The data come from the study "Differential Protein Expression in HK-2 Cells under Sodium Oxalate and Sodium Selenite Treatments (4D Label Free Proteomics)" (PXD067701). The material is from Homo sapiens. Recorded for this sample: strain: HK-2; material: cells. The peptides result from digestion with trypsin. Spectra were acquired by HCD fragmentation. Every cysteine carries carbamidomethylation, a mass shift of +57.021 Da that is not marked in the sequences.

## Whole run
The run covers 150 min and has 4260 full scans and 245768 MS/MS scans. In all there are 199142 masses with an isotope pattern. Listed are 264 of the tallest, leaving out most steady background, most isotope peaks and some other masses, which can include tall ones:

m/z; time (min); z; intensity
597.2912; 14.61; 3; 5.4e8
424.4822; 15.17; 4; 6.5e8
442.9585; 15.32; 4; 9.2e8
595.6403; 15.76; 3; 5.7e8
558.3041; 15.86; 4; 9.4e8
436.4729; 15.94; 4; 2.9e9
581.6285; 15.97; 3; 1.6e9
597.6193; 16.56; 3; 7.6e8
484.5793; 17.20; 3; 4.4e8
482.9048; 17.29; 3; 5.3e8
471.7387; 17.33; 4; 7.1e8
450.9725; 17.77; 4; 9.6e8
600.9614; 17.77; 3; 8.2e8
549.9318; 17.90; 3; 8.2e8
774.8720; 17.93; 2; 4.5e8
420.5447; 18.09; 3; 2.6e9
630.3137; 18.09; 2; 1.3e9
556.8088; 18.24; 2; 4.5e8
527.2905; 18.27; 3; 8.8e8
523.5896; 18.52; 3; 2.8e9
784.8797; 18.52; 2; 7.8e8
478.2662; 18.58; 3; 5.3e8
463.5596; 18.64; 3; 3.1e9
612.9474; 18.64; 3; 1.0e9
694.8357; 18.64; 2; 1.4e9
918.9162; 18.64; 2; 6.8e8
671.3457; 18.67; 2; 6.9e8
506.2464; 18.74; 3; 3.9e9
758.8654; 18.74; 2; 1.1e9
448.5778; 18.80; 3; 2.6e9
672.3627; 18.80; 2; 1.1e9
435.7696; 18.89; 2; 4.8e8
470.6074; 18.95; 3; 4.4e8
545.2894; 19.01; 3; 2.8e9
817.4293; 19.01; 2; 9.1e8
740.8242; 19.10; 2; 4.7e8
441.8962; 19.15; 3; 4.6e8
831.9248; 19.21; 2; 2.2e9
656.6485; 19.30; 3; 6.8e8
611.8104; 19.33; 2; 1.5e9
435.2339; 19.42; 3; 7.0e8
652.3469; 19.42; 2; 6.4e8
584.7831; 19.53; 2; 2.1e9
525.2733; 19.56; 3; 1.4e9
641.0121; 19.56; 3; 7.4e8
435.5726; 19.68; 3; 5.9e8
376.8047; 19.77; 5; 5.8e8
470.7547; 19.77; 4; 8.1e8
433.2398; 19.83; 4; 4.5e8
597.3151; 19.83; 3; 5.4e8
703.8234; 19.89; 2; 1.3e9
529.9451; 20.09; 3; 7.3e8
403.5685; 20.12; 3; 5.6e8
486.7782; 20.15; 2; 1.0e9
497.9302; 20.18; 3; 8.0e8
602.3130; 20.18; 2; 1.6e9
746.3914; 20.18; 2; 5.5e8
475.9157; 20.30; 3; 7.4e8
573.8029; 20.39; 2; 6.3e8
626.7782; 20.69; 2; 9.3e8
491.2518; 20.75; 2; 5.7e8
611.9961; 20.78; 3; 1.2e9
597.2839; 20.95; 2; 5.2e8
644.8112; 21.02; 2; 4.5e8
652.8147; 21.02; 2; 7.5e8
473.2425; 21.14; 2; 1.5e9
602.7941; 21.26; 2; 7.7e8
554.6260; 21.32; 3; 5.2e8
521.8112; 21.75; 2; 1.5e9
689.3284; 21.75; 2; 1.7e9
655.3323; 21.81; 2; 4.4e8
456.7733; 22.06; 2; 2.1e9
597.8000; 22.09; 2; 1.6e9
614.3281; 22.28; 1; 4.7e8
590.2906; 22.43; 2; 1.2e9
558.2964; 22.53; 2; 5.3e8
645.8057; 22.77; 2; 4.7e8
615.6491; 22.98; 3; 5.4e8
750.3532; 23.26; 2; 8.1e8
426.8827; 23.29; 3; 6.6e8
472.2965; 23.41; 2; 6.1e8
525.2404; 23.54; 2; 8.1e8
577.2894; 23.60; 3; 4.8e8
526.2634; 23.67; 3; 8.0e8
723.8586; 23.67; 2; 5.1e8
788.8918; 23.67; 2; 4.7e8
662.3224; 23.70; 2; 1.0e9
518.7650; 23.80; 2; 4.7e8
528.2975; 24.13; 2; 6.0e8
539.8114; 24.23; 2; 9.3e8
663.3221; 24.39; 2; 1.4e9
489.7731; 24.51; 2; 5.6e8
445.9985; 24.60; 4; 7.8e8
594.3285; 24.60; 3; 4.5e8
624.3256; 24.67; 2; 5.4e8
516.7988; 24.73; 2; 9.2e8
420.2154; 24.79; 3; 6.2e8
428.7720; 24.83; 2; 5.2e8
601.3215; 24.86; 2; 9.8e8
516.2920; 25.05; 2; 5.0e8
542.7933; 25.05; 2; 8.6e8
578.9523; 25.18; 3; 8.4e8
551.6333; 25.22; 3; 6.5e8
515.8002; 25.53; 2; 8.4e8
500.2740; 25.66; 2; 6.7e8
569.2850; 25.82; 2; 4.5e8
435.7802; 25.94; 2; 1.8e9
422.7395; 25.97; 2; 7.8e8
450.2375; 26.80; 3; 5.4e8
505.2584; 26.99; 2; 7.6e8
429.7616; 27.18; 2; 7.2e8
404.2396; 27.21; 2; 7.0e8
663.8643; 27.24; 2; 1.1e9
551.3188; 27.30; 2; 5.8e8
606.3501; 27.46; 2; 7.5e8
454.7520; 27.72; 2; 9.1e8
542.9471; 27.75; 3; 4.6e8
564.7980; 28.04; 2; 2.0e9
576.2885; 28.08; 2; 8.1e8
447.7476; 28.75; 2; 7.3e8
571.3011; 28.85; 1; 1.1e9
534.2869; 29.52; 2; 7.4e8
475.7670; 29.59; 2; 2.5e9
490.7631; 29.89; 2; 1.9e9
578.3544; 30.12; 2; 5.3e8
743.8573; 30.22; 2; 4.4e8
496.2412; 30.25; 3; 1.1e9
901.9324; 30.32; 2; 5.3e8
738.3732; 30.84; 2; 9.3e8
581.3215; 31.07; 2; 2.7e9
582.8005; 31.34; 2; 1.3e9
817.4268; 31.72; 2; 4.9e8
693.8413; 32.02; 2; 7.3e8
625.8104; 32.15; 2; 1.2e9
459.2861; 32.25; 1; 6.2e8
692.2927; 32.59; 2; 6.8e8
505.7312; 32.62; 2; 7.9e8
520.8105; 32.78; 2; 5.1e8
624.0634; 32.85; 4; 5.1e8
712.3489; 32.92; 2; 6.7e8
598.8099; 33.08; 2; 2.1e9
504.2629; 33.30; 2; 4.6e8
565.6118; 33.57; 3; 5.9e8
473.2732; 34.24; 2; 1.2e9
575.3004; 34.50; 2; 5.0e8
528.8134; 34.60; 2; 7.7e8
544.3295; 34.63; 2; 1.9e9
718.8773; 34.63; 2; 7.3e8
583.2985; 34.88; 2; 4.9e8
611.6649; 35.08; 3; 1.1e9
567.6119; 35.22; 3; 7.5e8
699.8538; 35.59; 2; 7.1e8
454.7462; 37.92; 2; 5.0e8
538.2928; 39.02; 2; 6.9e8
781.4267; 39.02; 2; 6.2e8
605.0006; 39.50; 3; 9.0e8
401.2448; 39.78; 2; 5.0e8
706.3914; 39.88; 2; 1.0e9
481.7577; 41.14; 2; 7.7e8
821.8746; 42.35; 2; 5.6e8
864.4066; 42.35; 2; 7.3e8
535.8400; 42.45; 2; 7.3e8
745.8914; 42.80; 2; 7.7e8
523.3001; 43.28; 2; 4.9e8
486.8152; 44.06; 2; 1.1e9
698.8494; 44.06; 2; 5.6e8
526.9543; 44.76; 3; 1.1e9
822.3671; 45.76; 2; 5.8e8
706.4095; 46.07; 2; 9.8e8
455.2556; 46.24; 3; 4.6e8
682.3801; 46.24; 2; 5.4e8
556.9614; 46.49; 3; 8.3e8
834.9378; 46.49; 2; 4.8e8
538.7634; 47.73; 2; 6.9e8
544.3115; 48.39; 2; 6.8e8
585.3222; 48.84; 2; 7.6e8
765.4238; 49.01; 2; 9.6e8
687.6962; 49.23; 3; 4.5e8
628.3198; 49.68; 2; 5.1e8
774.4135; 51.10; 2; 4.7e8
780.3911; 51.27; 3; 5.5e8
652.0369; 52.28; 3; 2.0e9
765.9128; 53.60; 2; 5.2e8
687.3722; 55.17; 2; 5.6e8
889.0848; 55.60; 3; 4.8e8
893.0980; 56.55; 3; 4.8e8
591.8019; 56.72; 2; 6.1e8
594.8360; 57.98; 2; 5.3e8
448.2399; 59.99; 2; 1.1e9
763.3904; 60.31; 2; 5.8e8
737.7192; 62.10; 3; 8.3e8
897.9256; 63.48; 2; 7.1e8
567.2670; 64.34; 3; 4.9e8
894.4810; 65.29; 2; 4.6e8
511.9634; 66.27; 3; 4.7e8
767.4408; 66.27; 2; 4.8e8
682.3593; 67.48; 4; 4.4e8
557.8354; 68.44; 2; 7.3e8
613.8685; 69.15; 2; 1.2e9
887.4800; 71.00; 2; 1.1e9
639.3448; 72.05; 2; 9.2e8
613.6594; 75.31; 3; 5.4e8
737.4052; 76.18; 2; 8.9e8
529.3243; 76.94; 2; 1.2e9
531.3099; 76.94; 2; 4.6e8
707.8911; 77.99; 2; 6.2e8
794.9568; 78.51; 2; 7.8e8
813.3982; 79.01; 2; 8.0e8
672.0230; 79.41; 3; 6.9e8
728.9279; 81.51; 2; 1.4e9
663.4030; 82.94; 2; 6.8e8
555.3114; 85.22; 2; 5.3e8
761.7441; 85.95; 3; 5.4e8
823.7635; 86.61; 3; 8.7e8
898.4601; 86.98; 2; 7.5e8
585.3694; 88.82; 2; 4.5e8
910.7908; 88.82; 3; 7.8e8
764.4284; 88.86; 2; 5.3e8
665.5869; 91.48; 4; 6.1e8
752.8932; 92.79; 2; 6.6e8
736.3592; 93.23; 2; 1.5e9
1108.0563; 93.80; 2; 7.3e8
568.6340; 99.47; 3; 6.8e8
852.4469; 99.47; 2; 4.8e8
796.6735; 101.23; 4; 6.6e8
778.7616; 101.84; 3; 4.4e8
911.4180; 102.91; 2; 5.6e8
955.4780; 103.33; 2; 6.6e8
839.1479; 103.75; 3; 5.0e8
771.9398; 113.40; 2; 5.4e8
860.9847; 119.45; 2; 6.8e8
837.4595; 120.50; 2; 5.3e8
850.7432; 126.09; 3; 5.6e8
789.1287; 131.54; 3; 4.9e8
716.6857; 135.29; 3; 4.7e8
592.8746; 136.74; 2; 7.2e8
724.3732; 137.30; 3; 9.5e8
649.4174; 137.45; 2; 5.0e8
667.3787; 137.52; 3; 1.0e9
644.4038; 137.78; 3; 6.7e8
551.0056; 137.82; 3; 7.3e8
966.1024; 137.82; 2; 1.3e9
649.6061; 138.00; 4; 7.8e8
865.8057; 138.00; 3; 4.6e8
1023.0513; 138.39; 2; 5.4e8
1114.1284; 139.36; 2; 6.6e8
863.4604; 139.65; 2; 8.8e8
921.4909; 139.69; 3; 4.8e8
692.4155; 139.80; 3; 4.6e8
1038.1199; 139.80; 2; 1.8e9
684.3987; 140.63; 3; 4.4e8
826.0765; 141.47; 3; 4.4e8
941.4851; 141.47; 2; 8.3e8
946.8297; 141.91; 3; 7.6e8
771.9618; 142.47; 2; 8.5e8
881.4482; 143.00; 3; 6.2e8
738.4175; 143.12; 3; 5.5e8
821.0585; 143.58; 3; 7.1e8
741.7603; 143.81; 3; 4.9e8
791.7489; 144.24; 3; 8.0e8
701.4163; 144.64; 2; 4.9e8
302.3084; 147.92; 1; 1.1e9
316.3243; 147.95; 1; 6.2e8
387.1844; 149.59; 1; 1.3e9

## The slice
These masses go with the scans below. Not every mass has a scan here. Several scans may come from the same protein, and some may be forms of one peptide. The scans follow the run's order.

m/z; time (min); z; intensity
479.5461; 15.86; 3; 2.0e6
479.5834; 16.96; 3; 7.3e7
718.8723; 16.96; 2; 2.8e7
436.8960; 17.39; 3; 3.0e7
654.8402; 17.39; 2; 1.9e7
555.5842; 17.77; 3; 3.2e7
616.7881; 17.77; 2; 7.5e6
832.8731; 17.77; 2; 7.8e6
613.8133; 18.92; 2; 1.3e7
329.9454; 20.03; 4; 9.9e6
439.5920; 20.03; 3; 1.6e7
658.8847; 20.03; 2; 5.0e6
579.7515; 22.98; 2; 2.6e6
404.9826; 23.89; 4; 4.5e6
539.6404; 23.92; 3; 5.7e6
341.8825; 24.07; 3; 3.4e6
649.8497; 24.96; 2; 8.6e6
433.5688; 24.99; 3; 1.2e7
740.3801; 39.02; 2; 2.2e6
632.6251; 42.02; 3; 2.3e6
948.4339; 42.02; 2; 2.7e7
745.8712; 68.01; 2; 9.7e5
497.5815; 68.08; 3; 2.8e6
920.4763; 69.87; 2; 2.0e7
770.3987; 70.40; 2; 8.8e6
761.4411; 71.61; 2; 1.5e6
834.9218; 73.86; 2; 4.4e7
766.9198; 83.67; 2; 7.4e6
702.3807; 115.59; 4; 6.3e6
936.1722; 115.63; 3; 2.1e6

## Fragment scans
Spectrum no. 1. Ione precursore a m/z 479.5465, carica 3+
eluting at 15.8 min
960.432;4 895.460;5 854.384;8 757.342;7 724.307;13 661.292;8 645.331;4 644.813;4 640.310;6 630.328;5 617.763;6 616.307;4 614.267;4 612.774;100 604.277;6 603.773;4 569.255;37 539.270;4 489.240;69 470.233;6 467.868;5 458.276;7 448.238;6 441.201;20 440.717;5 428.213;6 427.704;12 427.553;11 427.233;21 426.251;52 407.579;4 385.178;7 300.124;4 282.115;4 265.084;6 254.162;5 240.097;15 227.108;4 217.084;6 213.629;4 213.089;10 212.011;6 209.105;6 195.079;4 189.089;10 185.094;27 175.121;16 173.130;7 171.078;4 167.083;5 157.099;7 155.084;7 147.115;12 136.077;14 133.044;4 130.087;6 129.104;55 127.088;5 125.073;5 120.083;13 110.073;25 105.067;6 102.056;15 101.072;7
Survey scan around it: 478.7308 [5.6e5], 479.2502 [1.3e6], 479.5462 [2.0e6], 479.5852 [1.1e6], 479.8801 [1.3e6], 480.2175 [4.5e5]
Labelled peaks:
ion	m/z
y1	175.121
y5	724.307
y6++	440.717
y7++	489.240
y8++	569.255
y9++	612.774
y10++	661.292
y10+++	441.201
b2	213.089
b3	300.124
y9-H2O++	603.773
b2-H2O	195.079
b3-H2O	282.115
a2	185.094
imm E	102.056
imm C(cam)	133.044
imm Y	136.077
y9-H2O++ 13C	604.277
Best hit: DPSCPRPECYR (0.99)

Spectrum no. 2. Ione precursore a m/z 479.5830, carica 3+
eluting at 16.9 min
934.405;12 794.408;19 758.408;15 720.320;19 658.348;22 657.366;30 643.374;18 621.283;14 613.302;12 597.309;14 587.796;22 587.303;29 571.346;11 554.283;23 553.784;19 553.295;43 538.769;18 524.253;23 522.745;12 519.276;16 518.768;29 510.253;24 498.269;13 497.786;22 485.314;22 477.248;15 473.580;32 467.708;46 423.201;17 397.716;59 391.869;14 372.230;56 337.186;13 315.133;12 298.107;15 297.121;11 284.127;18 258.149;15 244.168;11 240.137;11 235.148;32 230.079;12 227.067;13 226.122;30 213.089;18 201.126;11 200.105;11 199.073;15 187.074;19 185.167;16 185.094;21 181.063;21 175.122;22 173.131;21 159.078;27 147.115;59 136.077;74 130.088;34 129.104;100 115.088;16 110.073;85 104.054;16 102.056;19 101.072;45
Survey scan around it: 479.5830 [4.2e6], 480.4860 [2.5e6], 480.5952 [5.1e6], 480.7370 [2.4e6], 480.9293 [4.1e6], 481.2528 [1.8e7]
Labelled peaks:
ion	m/z
y1	147.115
y3	372.230
y4	485.314
y6	657.366
y7++	397.716
b3	315.133
y1-H2O	129.104
y1-NH3	130.088
y2-NH3	258.149
y10-NH3++	553.295
b2-NH3	227.067
b3-H2O	297.121
b3-NH3	298.107
b9-H2O	934.405
b9-H2O++	467.708
b10-H2O++	524.253
a1	101.072
precursor-H2O+++	473.580
int(DA-CO)	159.078
int(SL-CO)	173.131
int(DA)	187.074
int(AQ)	200.105
int(SL)	201.126
int(PQ)	226.122
int(LHGD)	423.201
imm H	110.073
Best hit: QDAQSLHGDIPQK (0.99)

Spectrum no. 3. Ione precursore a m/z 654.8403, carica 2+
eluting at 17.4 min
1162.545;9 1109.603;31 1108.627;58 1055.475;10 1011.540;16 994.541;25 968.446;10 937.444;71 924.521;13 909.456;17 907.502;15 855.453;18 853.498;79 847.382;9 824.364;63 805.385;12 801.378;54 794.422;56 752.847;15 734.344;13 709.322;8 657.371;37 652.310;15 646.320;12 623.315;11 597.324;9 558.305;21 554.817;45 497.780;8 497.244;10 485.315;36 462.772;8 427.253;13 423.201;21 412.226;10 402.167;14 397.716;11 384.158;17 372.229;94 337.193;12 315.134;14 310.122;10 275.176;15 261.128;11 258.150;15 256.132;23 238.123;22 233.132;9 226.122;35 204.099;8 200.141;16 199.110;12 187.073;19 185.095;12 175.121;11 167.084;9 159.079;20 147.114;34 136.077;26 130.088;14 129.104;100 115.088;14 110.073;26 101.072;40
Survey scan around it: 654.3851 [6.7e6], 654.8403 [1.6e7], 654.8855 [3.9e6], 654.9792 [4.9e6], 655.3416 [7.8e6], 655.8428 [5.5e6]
Against scan 2, this peptide measures about 128.06 Da lighter. Recurring here: that scan's y1, y3, y4, y6 and y7++. Shifted by that mass: scan 2's b3 to 187.073 (b2 here).
Labelled peaks:
ion	m/z
y1	147.114
y2	275.176
y3	372.229
y4	485.315
y6	657.371
y7	794.422
y7++	397.716
y8	907.502
y9	994.541
y9++	497.780
y11++	597.324
b2	187.073
b3	315.134
b4	402.167
b6	652.310
b7	709.322
b8	824.364
b9	937.444
b11	1162.545
y1-H2O	129.104
y1-NH3	130.088
y2-NH3	258.150
b4-H2O	384.158
b5-H2O	497.244
a2	159.079
a9	909.456
precursor-NH3++	646.320
int(PQ)	226.122
int(LHGD)	423.201
imm Q	101.072
imm H	110.073
Best hit: DAQSLHGDIPQK (0.99)

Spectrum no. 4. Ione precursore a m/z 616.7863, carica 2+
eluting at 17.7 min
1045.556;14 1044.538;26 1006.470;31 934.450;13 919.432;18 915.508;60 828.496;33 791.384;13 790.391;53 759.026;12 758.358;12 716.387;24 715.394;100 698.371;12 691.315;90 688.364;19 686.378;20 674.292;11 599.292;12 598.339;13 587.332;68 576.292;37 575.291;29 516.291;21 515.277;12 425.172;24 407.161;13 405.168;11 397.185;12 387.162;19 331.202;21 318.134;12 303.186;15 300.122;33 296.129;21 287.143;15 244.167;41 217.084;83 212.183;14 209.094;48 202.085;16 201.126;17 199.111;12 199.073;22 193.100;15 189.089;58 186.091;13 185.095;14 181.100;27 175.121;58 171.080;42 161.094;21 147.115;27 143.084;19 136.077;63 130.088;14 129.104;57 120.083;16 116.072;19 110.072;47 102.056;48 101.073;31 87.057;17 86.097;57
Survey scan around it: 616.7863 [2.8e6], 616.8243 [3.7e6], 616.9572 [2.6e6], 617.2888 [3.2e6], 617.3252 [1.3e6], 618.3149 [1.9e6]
Labelled peaks:
ion	m/z
y1	147.115
y2	244.167
y3	331.202
y5	576.292
y6	691.315
y7	790.391
y8	919.432
y9	1006.470
y1-H2O	129.104
y1-NH3	130.088
y6-NH3	674.292
b2-H2O	209.094
b3-H2O	296.129
b4-H2O	425.172
a1	102.056
a2	199.111
imm N	87.057
Best hit: EPSEVDMNSPK (0.99)

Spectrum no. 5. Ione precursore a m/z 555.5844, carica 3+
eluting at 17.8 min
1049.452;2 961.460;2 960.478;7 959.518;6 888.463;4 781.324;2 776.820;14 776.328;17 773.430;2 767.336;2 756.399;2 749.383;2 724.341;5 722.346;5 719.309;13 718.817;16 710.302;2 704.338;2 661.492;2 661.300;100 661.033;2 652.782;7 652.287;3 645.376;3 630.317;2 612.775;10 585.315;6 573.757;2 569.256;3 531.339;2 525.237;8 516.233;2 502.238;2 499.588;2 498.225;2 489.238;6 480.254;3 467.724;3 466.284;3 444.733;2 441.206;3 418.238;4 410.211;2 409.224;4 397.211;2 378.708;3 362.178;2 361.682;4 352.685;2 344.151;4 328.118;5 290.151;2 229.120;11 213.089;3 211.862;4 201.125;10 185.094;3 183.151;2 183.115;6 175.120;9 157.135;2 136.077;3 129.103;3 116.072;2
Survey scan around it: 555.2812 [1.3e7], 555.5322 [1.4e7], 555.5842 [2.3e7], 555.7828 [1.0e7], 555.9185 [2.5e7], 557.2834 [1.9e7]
Relative to scan 1, this peptide measures about 228.11 Da heavier. Shared peaks include that scan's y1, y7++, y8++, y9++ and y10++. Shifted by that mass: scan 1's b2 to 441.206 (b4 here).
Labelled peaks:
ion	m/z
y1	175.120
y3	498.225
y7++	489.238
y8++	569.256
y9++	612.775
y10++	661.300
y11++	718.817
y12++	776.328
b2	229.120
b3	344.151
b4	441.206
y10-H2O++	652.287
y10-NH3++	652.782
y11-NH3++	710.302
y12-H2O++	767.336
a2	201.125
int(PS)	185.094
int(DP)	213.089
int(DDP)	328.118
imm Y	136.077
Best hit: LDDPSCPRPECYR (0.99)

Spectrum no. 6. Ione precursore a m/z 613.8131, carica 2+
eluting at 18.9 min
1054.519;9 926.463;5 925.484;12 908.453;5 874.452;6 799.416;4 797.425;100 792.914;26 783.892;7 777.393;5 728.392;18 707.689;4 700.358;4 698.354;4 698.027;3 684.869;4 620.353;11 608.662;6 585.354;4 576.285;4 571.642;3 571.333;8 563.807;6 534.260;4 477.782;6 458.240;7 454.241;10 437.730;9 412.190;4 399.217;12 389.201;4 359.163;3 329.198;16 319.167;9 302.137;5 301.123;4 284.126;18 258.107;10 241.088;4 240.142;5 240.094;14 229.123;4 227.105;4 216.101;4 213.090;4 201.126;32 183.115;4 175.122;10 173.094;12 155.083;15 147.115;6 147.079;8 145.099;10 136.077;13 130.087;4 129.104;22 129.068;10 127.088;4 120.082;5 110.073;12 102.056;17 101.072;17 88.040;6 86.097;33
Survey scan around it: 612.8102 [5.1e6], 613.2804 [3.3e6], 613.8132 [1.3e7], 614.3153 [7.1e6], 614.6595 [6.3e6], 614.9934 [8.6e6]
Labelled peaks:
ion	m/z
y1	175.122
y3	329.198
y4	458.240
y5	571.333
y6	700.358
y7	797.425
y7++	399.217
y8	925.484
y9	1054.519
b2	173.094
b3	302.137
y8-NH3	908.453
y8-H2O++	454.241
b2-H2O	155.083
b3-H2O	284.126
b4-H2O	412.190
a2	145.099
int(PE)	227.105
int(TEQ)	359.163
imm L/I	86.097
imm Q	101.072
imm E	102.056
Best hit: ATEQPELEGPR (0.99)

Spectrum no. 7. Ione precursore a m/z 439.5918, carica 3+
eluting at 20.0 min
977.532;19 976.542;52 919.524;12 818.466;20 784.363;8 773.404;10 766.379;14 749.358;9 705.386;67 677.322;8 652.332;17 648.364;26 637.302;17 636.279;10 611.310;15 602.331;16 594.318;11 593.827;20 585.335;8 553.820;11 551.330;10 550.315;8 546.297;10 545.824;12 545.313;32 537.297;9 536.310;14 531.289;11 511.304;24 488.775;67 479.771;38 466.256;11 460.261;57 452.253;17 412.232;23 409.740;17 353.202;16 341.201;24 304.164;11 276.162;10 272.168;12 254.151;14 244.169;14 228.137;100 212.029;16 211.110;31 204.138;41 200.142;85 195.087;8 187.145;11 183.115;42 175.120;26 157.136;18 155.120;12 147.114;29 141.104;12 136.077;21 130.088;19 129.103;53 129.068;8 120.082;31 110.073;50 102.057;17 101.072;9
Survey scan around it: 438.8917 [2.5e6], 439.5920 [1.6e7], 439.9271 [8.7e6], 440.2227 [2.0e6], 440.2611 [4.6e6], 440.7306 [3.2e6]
Labelled peaks:
ion	m/z
y1	147.114
y2	204.138
y3	341.201
y4	412.232
y5	511.304
y6	648.364
y7	705.386
y7++	353.202
y8	818.466
y8++	409.740
y9	919.524
y9++	460.261
y11++	545.313
y12++	602.331
b2	228.137
b10	976.542
b10++	488.775
y1-H2O	129.103
y1-NH3	130.088
y11-H2O++	536.310
y12-NH3++	593.827
b2-NH3	211.110
b10-H2O++	479.771
a2	200.142
imm H	110.073
Best hit: INIGTIGHVAHGK (0.99)

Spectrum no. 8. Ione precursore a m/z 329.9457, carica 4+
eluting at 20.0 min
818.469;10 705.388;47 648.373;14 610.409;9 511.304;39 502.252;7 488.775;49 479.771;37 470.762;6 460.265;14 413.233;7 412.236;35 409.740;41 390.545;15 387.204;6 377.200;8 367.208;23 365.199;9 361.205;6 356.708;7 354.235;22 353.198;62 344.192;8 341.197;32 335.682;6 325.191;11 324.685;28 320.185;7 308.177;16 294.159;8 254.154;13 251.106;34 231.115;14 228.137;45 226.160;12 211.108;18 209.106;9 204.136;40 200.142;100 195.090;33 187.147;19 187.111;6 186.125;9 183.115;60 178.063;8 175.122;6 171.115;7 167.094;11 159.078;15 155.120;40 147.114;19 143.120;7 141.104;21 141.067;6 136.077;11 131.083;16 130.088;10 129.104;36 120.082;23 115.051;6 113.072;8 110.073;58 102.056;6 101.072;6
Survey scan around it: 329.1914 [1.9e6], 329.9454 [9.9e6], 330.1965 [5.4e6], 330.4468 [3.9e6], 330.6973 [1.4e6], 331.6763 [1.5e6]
Same neutral mass as scan 7, at another charge and at about the same time. The peaks in common include scan 7's y3, y4, y5, y7, y7++, y8, y8++ and y9++.
Labelled peaks:
ion	m/z
y1	147.114
y2	204.136
y3	341.197
y4	412.236
y5	511.304
y6++	324.685
y7	705.388
y7++	353.198
y8	818.469
y8++	409.740
y9++	460.265
y10++	488.775
b2	228.137
y1-H2O	129.104
y1-NH3	130.088
y2-H2O	186.125
y2-NH3	187.111
y10-H2O++	479.771
b2-NH3	211.108
a2	200.142
int(GT-CO)	131.083
int(GT-H2O)	141.067
int(IG-CO)	143.120
int(GT)	159.078
int(GH-CO)	167.094
int(IG)	171.115
int(GH)	195.090
int(AH)	209.106
int(GHV)	294.159
int(IGH)	308.177
int(GHVA)	365.199
imm H	110.073
Best hit: INIGTIGHVAHGK (0.99)

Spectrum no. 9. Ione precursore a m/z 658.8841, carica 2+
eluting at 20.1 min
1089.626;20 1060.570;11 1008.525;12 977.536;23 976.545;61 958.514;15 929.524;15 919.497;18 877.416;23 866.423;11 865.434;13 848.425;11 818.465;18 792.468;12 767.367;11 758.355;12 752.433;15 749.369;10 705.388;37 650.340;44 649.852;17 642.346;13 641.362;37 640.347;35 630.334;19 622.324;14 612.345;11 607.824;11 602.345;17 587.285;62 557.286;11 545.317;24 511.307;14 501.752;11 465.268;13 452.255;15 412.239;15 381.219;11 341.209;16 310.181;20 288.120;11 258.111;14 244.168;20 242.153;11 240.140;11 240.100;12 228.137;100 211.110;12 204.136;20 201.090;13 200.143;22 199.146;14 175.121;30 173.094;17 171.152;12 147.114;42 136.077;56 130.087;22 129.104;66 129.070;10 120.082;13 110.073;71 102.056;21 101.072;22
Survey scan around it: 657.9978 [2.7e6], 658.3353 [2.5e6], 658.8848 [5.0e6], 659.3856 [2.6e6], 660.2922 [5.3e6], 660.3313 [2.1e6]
The same neutral mass as scan 8, in a different charge state and at about the same time. The peaks in common include that scan's b2, y1, y2, y4, y5, y7 and y8.
Labelled peaks:
ion	m/z
y1	147.114
y2	204.136
y4	412.239
y5	511.307
y7	705.388
y8	818.465
y10	976.545
y11	1089.626
y11++	545.317
y12++	602.345
b2	228.137
y1-H2O	129.104
y1-NH3	130.087
y10-H2O	958.514
b2-NH3	211.110
b4-NH3	381.219
a2	200.143
imm H	110.073
Best hit: INIGTIGHVAHGK (0.99)

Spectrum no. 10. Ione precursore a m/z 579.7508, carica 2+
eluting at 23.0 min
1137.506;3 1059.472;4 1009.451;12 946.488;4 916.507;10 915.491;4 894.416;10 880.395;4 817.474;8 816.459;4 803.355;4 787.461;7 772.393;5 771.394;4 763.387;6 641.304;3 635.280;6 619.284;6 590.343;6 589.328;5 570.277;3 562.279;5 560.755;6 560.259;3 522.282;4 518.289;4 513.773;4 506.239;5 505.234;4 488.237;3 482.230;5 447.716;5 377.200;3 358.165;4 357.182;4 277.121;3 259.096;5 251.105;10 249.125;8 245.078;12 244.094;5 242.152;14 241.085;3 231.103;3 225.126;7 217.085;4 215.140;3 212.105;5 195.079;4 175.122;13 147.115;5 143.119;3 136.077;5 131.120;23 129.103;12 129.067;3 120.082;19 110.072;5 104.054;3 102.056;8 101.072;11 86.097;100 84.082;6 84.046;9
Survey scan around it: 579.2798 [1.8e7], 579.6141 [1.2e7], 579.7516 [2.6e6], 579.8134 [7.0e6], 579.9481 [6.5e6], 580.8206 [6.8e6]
Labelled peaks:
ion	m/z
y1	175.122
y4	619.284
y6	880.395
a2	251.105
imm H	110.072
imm F	120.082
imm Y	136.077
Best hit: DYNFHCFR (0.30); alternatively something else (0.70)

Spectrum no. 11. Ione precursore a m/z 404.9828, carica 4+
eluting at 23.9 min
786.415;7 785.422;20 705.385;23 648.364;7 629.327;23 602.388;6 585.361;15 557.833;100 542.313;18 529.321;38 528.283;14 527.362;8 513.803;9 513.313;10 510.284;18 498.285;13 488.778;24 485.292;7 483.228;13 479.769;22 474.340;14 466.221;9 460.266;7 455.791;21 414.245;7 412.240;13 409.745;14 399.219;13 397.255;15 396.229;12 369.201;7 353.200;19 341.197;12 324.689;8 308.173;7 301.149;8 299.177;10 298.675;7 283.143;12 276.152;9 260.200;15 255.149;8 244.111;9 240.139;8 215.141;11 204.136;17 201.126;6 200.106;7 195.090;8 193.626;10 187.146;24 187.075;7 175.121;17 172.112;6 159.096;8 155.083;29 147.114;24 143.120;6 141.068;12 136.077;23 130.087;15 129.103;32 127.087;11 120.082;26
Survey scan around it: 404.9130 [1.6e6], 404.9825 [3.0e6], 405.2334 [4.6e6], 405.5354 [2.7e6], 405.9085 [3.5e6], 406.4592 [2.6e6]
Relative to scan 8, this peptide measures about 300.15 Da heavier. The peaks in common include scan 8's y3, y4, y6++, y7, y7++, y8++, y9++ and y10++. Shifted by that mass: that scan's b2 to 528.283 (b5 here).
Labelled peaks:
ion	m/z
y1	147.114
y2	204.136
y3	341.197
y4	412.240
y6	648.364
y6++	324.689
y7	705.385
y7++	353.200
y8++	409.745
y9++	460.266
y10++	488.778
b2	200.106
b3	301.149
b4	414.245
b5	528.283
y1-H2O	129.103
y1-NH3	130.087
y10-H2O++	479.769
b3-H2O	283.143
b4-H2O	396.229
a2	172.112
int(IGH)	308.173
Best hit: QATINIGTIGHVAHGK (0.99)

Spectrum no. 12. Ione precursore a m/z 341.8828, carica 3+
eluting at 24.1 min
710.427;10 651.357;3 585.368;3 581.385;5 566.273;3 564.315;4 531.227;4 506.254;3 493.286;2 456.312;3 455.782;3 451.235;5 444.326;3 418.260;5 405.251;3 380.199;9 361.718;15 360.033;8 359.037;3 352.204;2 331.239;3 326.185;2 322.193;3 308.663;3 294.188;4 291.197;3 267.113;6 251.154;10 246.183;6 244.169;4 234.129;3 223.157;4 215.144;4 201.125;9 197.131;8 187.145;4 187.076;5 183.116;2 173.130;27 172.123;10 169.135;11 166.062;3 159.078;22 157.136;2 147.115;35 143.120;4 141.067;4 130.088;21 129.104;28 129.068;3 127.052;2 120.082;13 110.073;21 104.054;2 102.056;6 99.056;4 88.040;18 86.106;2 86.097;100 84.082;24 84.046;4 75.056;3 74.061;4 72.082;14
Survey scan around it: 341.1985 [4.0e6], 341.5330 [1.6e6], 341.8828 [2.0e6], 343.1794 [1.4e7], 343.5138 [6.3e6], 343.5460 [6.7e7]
Labelled peaks:
ion	m/z
y1	147.115
y1++	74.061
y3	331.239
y4	444.326
y5	581.385
y5++	291.197
y6	710.427
y7++	405.251
y8++	455.782
b2	215.144
y1-H2O	129.104
y1-NH3	130.088
b2-H2O	197.131
a2	187.145
int(TV-CO)	173.130
int(TV-H2O)	183.116
int(TV)	201.125
int(HL-CO)	223.157
int(HL)	251.154
int(EH)	267.113
int(HLA)	322.193
int(EHL)	380.199
int(EHLA)	451.235
imm V	72.082
imm E-H2O	84.046
imm K-NH3	84.082
imm L/I	86.097
imm E	102.056
imm H	110.073
Best hit: ITVEHLAIK (0.99)

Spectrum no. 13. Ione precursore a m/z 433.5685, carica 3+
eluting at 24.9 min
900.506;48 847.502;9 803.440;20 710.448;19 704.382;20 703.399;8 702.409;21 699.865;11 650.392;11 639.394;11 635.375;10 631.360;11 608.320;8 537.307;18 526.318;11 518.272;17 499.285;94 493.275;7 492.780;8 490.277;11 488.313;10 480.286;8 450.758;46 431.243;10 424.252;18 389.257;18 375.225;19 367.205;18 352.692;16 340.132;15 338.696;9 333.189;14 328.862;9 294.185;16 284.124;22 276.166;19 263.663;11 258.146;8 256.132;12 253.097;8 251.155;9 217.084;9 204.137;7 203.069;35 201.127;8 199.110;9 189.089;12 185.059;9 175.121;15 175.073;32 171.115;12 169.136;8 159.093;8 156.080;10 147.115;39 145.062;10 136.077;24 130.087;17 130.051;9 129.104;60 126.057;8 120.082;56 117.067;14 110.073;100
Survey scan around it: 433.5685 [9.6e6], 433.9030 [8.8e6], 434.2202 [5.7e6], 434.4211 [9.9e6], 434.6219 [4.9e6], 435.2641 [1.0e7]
Labelled peaks:
ion	m/z
y1	147.115
y2	294.185
y3	431.243
y4	518.272
y5	631.360
y6	702.409
y7	803.440
y8	900.506
y8++	450.758
y9++	499.285
y9+++	333.189
b2	203.069
y1-H2O	129.104
y1-NH3	130.087
y9-H2O++	490.277
b2-H2O	185.059
b3-H2O	284.124
a2	175.073
int(PT-CO)	171.115
int(PT)	199.110
int(IS)	201.127
int(PPTA)	367.205
int(PPTAI)	480.286
imm H	110.073
imm F	120.082
Best hit: DSVPPTAISHFK (0.99)

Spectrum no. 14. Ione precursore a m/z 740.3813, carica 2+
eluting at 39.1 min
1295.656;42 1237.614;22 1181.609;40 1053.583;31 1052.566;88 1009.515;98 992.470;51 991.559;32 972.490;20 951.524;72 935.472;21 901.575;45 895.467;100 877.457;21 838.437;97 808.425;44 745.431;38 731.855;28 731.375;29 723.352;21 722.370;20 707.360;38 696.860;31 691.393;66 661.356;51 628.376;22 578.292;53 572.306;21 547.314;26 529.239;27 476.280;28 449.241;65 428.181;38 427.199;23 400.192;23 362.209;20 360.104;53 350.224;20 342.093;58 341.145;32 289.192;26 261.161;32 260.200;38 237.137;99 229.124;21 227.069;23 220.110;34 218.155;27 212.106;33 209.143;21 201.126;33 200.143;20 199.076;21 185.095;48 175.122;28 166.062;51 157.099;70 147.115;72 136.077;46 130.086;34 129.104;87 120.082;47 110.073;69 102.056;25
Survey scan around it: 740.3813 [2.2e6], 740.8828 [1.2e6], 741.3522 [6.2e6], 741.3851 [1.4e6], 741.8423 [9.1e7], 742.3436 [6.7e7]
Labelled peaks:
ion	m/z
y1	147.115
y2	261.161
y3	362.209
y4	449.241
y5	578.292
y7	838.437
y8	951.524
y9	1052.566
y10	1181.609
y11	1295.656
y12++	696.860
b2	185.095
b4	428.181
b5	529.239
y1-H2O	129.104
y1-NH3	130.086
a2	157.099
precursor-H2O++	731.375
precursor-NH3++	731.855
imm E	102.056
imm F	120.082
Best hit: SPNETLFLESTNK (0.99)

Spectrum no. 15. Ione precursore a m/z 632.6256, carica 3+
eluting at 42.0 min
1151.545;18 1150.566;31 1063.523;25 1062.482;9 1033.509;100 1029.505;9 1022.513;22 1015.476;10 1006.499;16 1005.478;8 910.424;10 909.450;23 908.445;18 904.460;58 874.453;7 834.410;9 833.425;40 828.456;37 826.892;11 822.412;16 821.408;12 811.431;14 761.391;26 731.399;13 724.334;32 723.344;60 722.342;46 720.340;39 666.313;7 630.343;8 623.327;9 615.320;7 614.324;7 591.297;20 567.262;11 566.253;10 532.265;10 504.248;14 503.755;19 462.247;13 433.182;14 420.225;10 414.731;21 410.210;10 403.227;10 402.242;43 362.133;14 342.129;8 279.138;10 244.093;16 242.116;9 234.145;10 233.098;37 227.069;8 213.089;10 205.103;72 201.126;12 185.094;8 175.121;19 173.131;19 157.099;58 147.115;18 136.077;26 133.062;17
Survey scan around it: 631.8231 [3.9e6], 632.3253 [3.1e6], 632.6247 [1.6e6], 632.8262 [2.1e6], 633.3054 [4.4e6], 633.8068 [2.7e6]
Labelled peaks:
ion	m/z
y1	147.115
y4	402.242
y6	630.343
y7	731.399
y8	828.456
y8++	414.731
y8-NH3	811.431
Best hit: SCGSSTPDEFPTDIPGTK (0.90)

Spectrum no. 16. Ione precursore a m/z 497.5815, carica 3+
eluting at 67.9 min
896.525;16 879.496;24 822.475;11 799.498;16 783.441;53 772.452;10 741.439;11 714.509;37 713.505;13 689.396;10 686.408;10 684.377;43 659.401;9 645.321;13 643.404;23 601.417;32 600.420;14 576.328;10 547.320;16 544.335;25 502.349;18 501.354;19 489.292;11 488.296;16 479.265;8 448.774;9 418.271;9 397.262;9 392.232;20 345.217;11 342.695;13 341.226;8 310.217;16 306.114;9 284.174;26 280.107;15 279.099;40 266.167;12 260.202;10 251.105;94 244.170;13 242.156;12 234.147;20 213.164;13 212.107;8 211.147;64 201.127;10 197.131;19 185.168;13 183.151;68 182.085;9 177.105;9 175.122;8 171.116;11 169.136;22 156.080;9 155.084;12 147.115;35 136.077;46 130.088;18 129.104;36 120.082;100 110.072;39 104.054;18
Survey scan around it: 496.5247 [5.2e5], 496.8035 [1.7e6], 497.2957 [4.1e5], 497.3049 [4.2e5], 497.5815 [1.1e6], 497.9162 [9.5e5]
Labelled peaks:
ion	m/z
y1	147.115
y2	284.174
y3	397.262
y4	544.335
y5	643.404
y6	772.452
b2	212.107
y1-H2O	129.104
y1-NH3	130.088
y2-H2O	266.167
imm M	104.054
imm H	110.072
imm F	120.082
Best hit: NPDMNFEVFIHK (0.90)

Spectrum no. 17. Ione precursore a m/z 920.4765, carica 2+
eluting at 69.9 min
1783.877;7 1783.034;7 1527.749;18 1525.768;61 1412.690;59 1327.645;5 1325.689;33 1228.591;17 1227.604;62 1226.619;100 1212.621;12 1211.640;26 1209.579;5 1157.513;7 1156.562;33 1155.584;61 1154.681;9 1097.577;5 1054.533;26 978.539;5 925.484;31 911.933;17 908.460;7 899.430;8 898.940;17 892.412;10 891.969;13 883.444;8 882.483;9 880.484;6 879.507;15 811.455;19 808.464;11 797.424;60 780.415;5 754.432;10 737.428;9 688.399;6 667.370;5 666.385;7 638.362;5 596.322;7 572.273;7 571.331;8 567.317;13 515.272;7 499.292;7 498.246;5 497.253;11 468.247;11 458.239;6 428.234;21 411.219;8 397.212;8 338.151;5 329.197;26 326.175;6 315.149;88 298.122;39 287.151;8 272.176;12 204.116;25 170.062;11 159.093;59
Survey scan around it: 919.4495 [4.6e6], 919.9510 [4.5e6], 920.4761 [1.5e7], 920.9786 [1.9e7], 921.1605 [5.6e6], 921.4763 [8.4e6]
Against scan 6, this peptide measures about 613.33 Da heavier. Shared peaks include that scan's y3, y4, y5, y7, y8 and y9.
Labelled peaks:
ion	m/z
y2	272.176
y3	329.197
y4	458.239
y5	571.331
y7	797.424
y8	925.484
y9	1054.533
y10	1155.584
y11	1226.619
y12	1325.689
y13	1412.690
b2	315.149
b3	428.234
b4	515.272
y8-NH3	908.460
y11-NH3	1209.579
b2-NH3	298.122
b4-H2O	497.253
b4-NH3	498.246
b5-H2O	596.322
b6-H2O	667.370
a2	287.151
int(LEGP)	397.212
int(QPEL)	468.247
imm W	159.093
Best hit: WQLSVATEQPELEGPR (0.99)

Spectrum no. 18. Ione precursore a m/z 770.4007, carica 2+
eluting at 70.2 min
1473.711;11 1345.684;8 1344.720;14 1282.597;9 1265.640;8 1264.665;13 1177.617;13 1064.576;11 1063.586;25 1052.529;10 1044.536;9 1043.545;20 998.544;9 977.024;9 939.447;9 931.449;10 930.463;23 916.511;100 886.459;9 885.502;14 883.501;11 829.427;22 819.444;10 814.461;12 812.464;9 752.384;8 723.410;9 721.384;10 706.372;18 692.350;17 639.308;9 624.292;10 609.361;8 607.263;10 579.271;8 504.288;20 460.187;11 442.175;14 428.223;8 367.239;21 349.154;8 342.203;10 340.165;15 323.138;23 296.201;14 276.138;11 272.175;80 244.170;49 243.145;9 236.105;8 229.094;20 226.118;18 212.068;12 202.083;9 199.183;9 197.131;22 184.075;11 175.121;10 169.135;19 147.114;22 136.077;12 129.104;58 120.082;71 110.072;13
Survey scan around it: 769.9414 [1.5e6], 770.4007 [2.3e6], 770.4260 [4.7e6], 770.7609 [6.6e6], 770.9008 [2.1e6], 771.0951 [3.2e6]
Labelled peaks:
ion	m/z
y1	147.114
y6	706.372
y7	819.444
y8	916.511
y9	1063.586
y10	1177.617
y11	1264.665
b3	276.138
b6	624.292
y1-H2O	129.104
b5-NH3	460.187
b6-NH3	607.263
int(FSN)	349.154
imm F	120.082
Best hit: GAFSNFPISEETIK (0.99)

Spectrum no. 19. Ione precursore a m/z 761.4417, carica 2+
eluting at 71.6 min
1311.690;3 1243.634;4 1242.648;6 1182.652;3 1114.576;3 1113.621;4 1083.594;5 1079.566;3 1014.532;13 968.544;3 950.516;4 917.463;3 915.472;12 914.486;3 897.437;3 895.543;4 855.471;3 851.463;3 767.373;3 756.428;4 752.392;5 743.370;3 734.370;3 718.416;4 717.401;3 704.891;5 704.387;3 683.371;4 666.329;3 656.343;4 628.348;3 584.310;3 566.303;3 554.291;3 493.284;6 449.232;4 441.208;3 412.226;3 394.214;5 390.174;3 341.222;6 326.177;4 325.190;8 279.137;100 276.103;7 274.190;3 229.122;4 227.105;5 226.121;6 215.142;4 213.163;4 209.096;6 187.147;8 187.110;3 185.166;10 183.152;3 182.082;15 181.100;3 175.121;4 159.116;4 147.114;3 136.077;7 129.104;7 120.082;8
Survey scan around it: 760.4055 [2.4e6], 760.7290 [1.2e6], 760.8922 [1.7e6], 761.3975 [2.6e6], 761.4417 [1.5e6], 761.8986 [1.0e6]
Labelled peaks:
ion	m/z
y1	147.114
y3	341.222
y7	756.428
y10	1083.594
y11	1182.652
y12	1311.690
y13++	704.891
b5	554.291
y1-H2O	129.104
a2	183.152
Best hit: IPEVDLVIQSSPPK (0.75); alternatively something else (0.25)

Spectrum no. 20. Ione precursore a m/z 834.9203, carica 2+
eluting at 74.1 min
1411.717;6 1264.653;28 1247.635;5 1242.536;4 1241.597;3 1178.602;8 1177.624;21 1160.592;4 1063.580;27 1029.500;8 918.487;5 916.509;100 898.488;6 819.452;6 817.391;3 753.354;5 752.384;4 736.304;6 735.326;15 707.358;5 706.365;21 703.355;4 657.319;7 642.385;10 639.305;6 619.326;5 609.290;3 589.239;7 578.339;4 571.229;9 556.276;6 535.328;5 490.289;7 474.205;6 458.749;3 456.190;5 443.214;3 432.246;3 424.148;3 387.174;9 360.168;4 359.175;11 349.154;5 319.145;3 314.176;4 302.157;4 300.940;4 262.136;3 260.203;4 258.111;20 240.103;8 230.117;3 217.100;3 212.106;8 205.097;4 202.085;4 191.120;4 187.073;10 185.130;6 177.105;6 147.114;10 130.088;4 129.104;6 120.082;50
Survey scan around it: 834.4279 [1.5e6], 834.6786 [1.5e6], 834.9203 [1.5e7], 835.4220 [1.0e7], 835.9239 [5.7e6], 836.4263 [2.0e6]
Compared with scan 18, this peptide measures about 129.04 Da heavier. Recurring here: scan 18's y1, y6, y7, y8, y9, y10 and y11.
Labelled peaks:
ion	m/z
y1	147.114
y2	260.203
y4	490.289
y5	619.326
y6	706.365
y7	819.452
y8	916.509
y8++	458.749
y9	1063.580
y10	1177.624
y11	1264.653
y12	1411.717
b2	187.073
b3	258.111
y1-H2O	129.104
y1-NH3	130.088
y8-H2O	898.488
y10-NH3	1160.592
y11-NH3	1247.635
b3-H2O	240.103
b4-H2O	387.174
b5-H2O	474.205
b6-NH3	589.239
b7-H2O	735.326
b7-NH3	736.304
a3	230.117
int(SN)	202.085
int(FSN)	349.154
int(NFP)	359.175
int(PISEET)	657.319
imm F	120.082
Best hit: EGAFSNFPISEETIK (0.99)

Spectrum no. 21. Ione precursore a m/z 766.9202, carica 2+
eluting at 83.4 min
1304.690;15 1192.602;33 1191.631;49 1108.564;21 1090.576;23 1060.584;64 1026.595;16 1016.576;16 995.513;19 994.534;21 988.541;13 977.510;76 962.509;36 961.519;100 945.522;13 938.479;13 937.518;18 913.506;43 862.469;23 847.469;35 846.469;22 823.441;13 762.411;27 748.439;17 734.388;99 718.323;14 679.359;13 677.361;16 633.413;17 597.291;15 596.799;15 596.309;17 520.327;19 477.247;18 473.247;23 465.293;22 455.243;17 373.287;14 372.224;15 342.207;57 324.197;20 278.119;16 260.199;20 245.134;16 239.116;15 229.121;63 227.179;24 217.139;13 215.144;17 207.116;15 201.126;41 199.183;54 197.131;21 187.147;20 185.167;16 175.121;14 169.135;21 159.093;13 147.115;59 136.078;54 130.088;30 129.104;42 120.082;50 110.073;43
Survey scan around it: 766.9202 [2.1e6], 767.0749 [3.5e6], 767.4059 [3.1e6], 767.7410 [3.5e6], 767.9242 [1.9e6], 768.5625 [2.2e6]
Labelled peaks:
ion	m/z
y1	175.121
y5	477.247
y7	677.361
y8	734.388
y9	847.469
y10	961.519
y11	1060.584
y12	1191.631
y12++	596.309
b2	229.121
b3	342.207
b4	473.247
b3-H2O	324.197
b4-H2O	455.243
a2	201.126
Best hit: EVLMVNIGSLSTGGR (0.99)

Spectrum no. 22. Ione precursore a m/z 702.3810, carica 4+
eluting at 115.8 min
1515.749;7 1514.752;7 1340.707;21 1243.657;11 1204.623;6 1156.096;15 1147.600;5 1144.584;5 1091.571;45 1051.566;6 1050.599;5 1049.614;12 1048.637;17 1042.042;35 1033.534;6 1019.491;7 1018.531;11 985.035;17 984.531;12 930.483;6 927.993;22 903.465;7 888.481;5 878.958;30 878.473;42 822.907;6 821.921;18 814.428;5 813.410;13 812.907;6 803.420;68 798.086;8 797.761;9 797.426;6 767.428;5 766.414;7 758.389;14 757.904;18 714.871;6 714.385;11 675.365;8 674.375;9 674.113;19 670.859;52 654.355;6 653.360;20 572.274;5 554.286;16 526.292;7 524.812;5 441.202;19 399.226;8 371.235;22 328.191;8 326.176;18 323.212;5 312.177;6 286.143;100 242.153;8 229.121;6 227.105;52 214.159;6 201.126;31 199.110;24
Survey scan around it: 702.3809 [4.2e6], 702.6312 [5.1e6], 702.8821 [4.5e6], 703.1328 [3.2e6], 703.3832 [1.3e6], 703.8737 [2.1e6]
Labelled peaks:
ion	m/z
y2	312.177
y5	675.365
y7	903.465
y10	1243.657
y11	1340.707
y11++	670.859
y13	1514.752
y14++	821.921
y16++	927.993
y17++	984.531
y18++	1042.042
y19++	1091.571
y20++	1156.096
y21++	1204.623
y21+++	803.420
b3	286.143
b4	399.226
b10	1051.566
y14-H2O++	812.907
y14-NH3++	813.410
y18-NH3++	1033.534
y20-NH3++	1147.600
int(LD)	229.121
int(PEVD)	441.202
int(PEVDL)	554.286
y17++ 13C	985.035
y13 13C	1515.749
Best hit: GLDIPEVDLVIQSSPPKDVESYIHR (0.99)

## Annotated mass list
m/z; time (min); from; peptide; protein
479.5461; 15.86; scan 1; DPSCPRPECYR; EIF2S3 (or a close relative)
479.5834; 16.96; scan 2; QDAQSLHGDIPQK; DDX21
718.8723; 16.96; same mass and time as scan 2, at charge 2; QDAQSLHGDIPQK; DDX21
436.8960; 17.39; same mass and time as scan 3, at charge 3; DAQSLHGDIPQK; DDX21
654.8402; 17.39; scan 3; DAQSLHGDIPQK; DDX21
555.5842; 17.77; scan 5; LDDPSCPRPECYR; EIF2S3 (or a close relative)
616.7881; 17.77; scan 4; EPSEVDMNSPK; DDX21
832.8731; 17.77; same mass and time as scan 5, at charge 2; LDDPSCPRPECYR; EIF2S3 (or a close relative)
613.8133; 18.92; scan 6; ATEQPELEGPR; DDX21
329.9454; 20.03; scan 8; INIGTIGHVAHGK; EIF2S3 (or a close relative)
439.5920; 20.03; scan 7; INIGTIGHVAHGK; EIF2S3 (or a close relative)
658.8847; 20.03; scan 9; INIGTIGHVAHGK; EIF2S3 (or a close relative)
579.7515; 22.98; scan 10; DYNFHCFR (only a guess); RRAGC (or a close relative), if the peptide is right
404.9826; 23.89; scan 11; QATINIGTIGHVAHGK; EIF2S3 (or a close relative)
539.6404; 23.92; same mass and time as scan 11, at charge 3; QATINIGTIGHVAHGK; EIF2S3 (or a close relative)
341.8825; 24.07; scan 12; ITVEHLAIK; DDX21
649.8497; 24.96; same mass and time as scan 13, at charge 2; DSVPPTAISHFK; DDX21
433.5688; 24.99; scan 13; DSVPPTAISHFK; DDX21
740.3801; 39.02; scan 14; SPNETLFLESTNK; RRAGC (or a close relative)
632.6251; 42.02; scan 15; SCGSSTPDEFPTDIPGTK; EIF2S3
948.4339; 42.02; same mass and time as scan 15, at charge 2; SCGSSTPDEFPTDIPGTK; EIF2S3
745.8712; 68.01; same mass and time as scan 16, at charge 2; NPDMNFEVFIHK; RRAGC
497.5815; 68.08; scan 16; NPDMNFEVFIHK; RRAGC
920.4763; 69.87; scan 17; WQLSVATEQPELEGPR; DDX21
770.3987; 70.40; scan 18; GAFSNFPISEETIK; DDX21 (or a close relative)
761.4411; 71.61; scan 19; IPEVDLVIQSSPPK (uncertain); DDX21, if the peptide is right
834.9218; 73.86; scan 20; EGAFSNFPISEETIK; DDX21 (or a close relative)
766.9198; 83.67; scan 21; EVLMVNIGSLSTGGR; EIF2S3 (or a close relative)
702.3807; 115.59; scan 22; GLDIPEVDLVIQSSPPKDVESYIHR; DDX21
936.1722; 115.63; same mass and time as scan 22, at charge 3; GLDIPEVDLVIQSSPPKDVESYIHR; DDX21

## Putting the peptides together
- Scans 1, 5, 7, 8, 9, 11, 15 and 21: 6 peptides of Eukaryotic translation initiation factor 2 subunit 3 (EIF2S3, P41091). These scans cover residues 39-54, 91-121 and 402-416 of its 472 residues. 5 of the peptides could also come from a close relative.
- Scans 2, 3, 4, 6, 12, 13, 17, 18, 20 and 22: 10 peptides of Nucleolar RNA helicase 2 (DDX21, Q9NR30). These scans cover residues 63-73, 185-199, 409-417, 462-474, 500-524, 584-595 and 703-718 of its 783 residues. 2 of the peptides could also come from a close relative. Scan 19 may belong here too.
- Scans 14 and 16: 2 peptides of Ras-related GTP-binding protein C (RRAGC, Q9HB90). These scans cover residues 86-98 and 168-179 of its 399 residues. 1 of the peptides could also come from a close relative. Scan 10 may belong here too.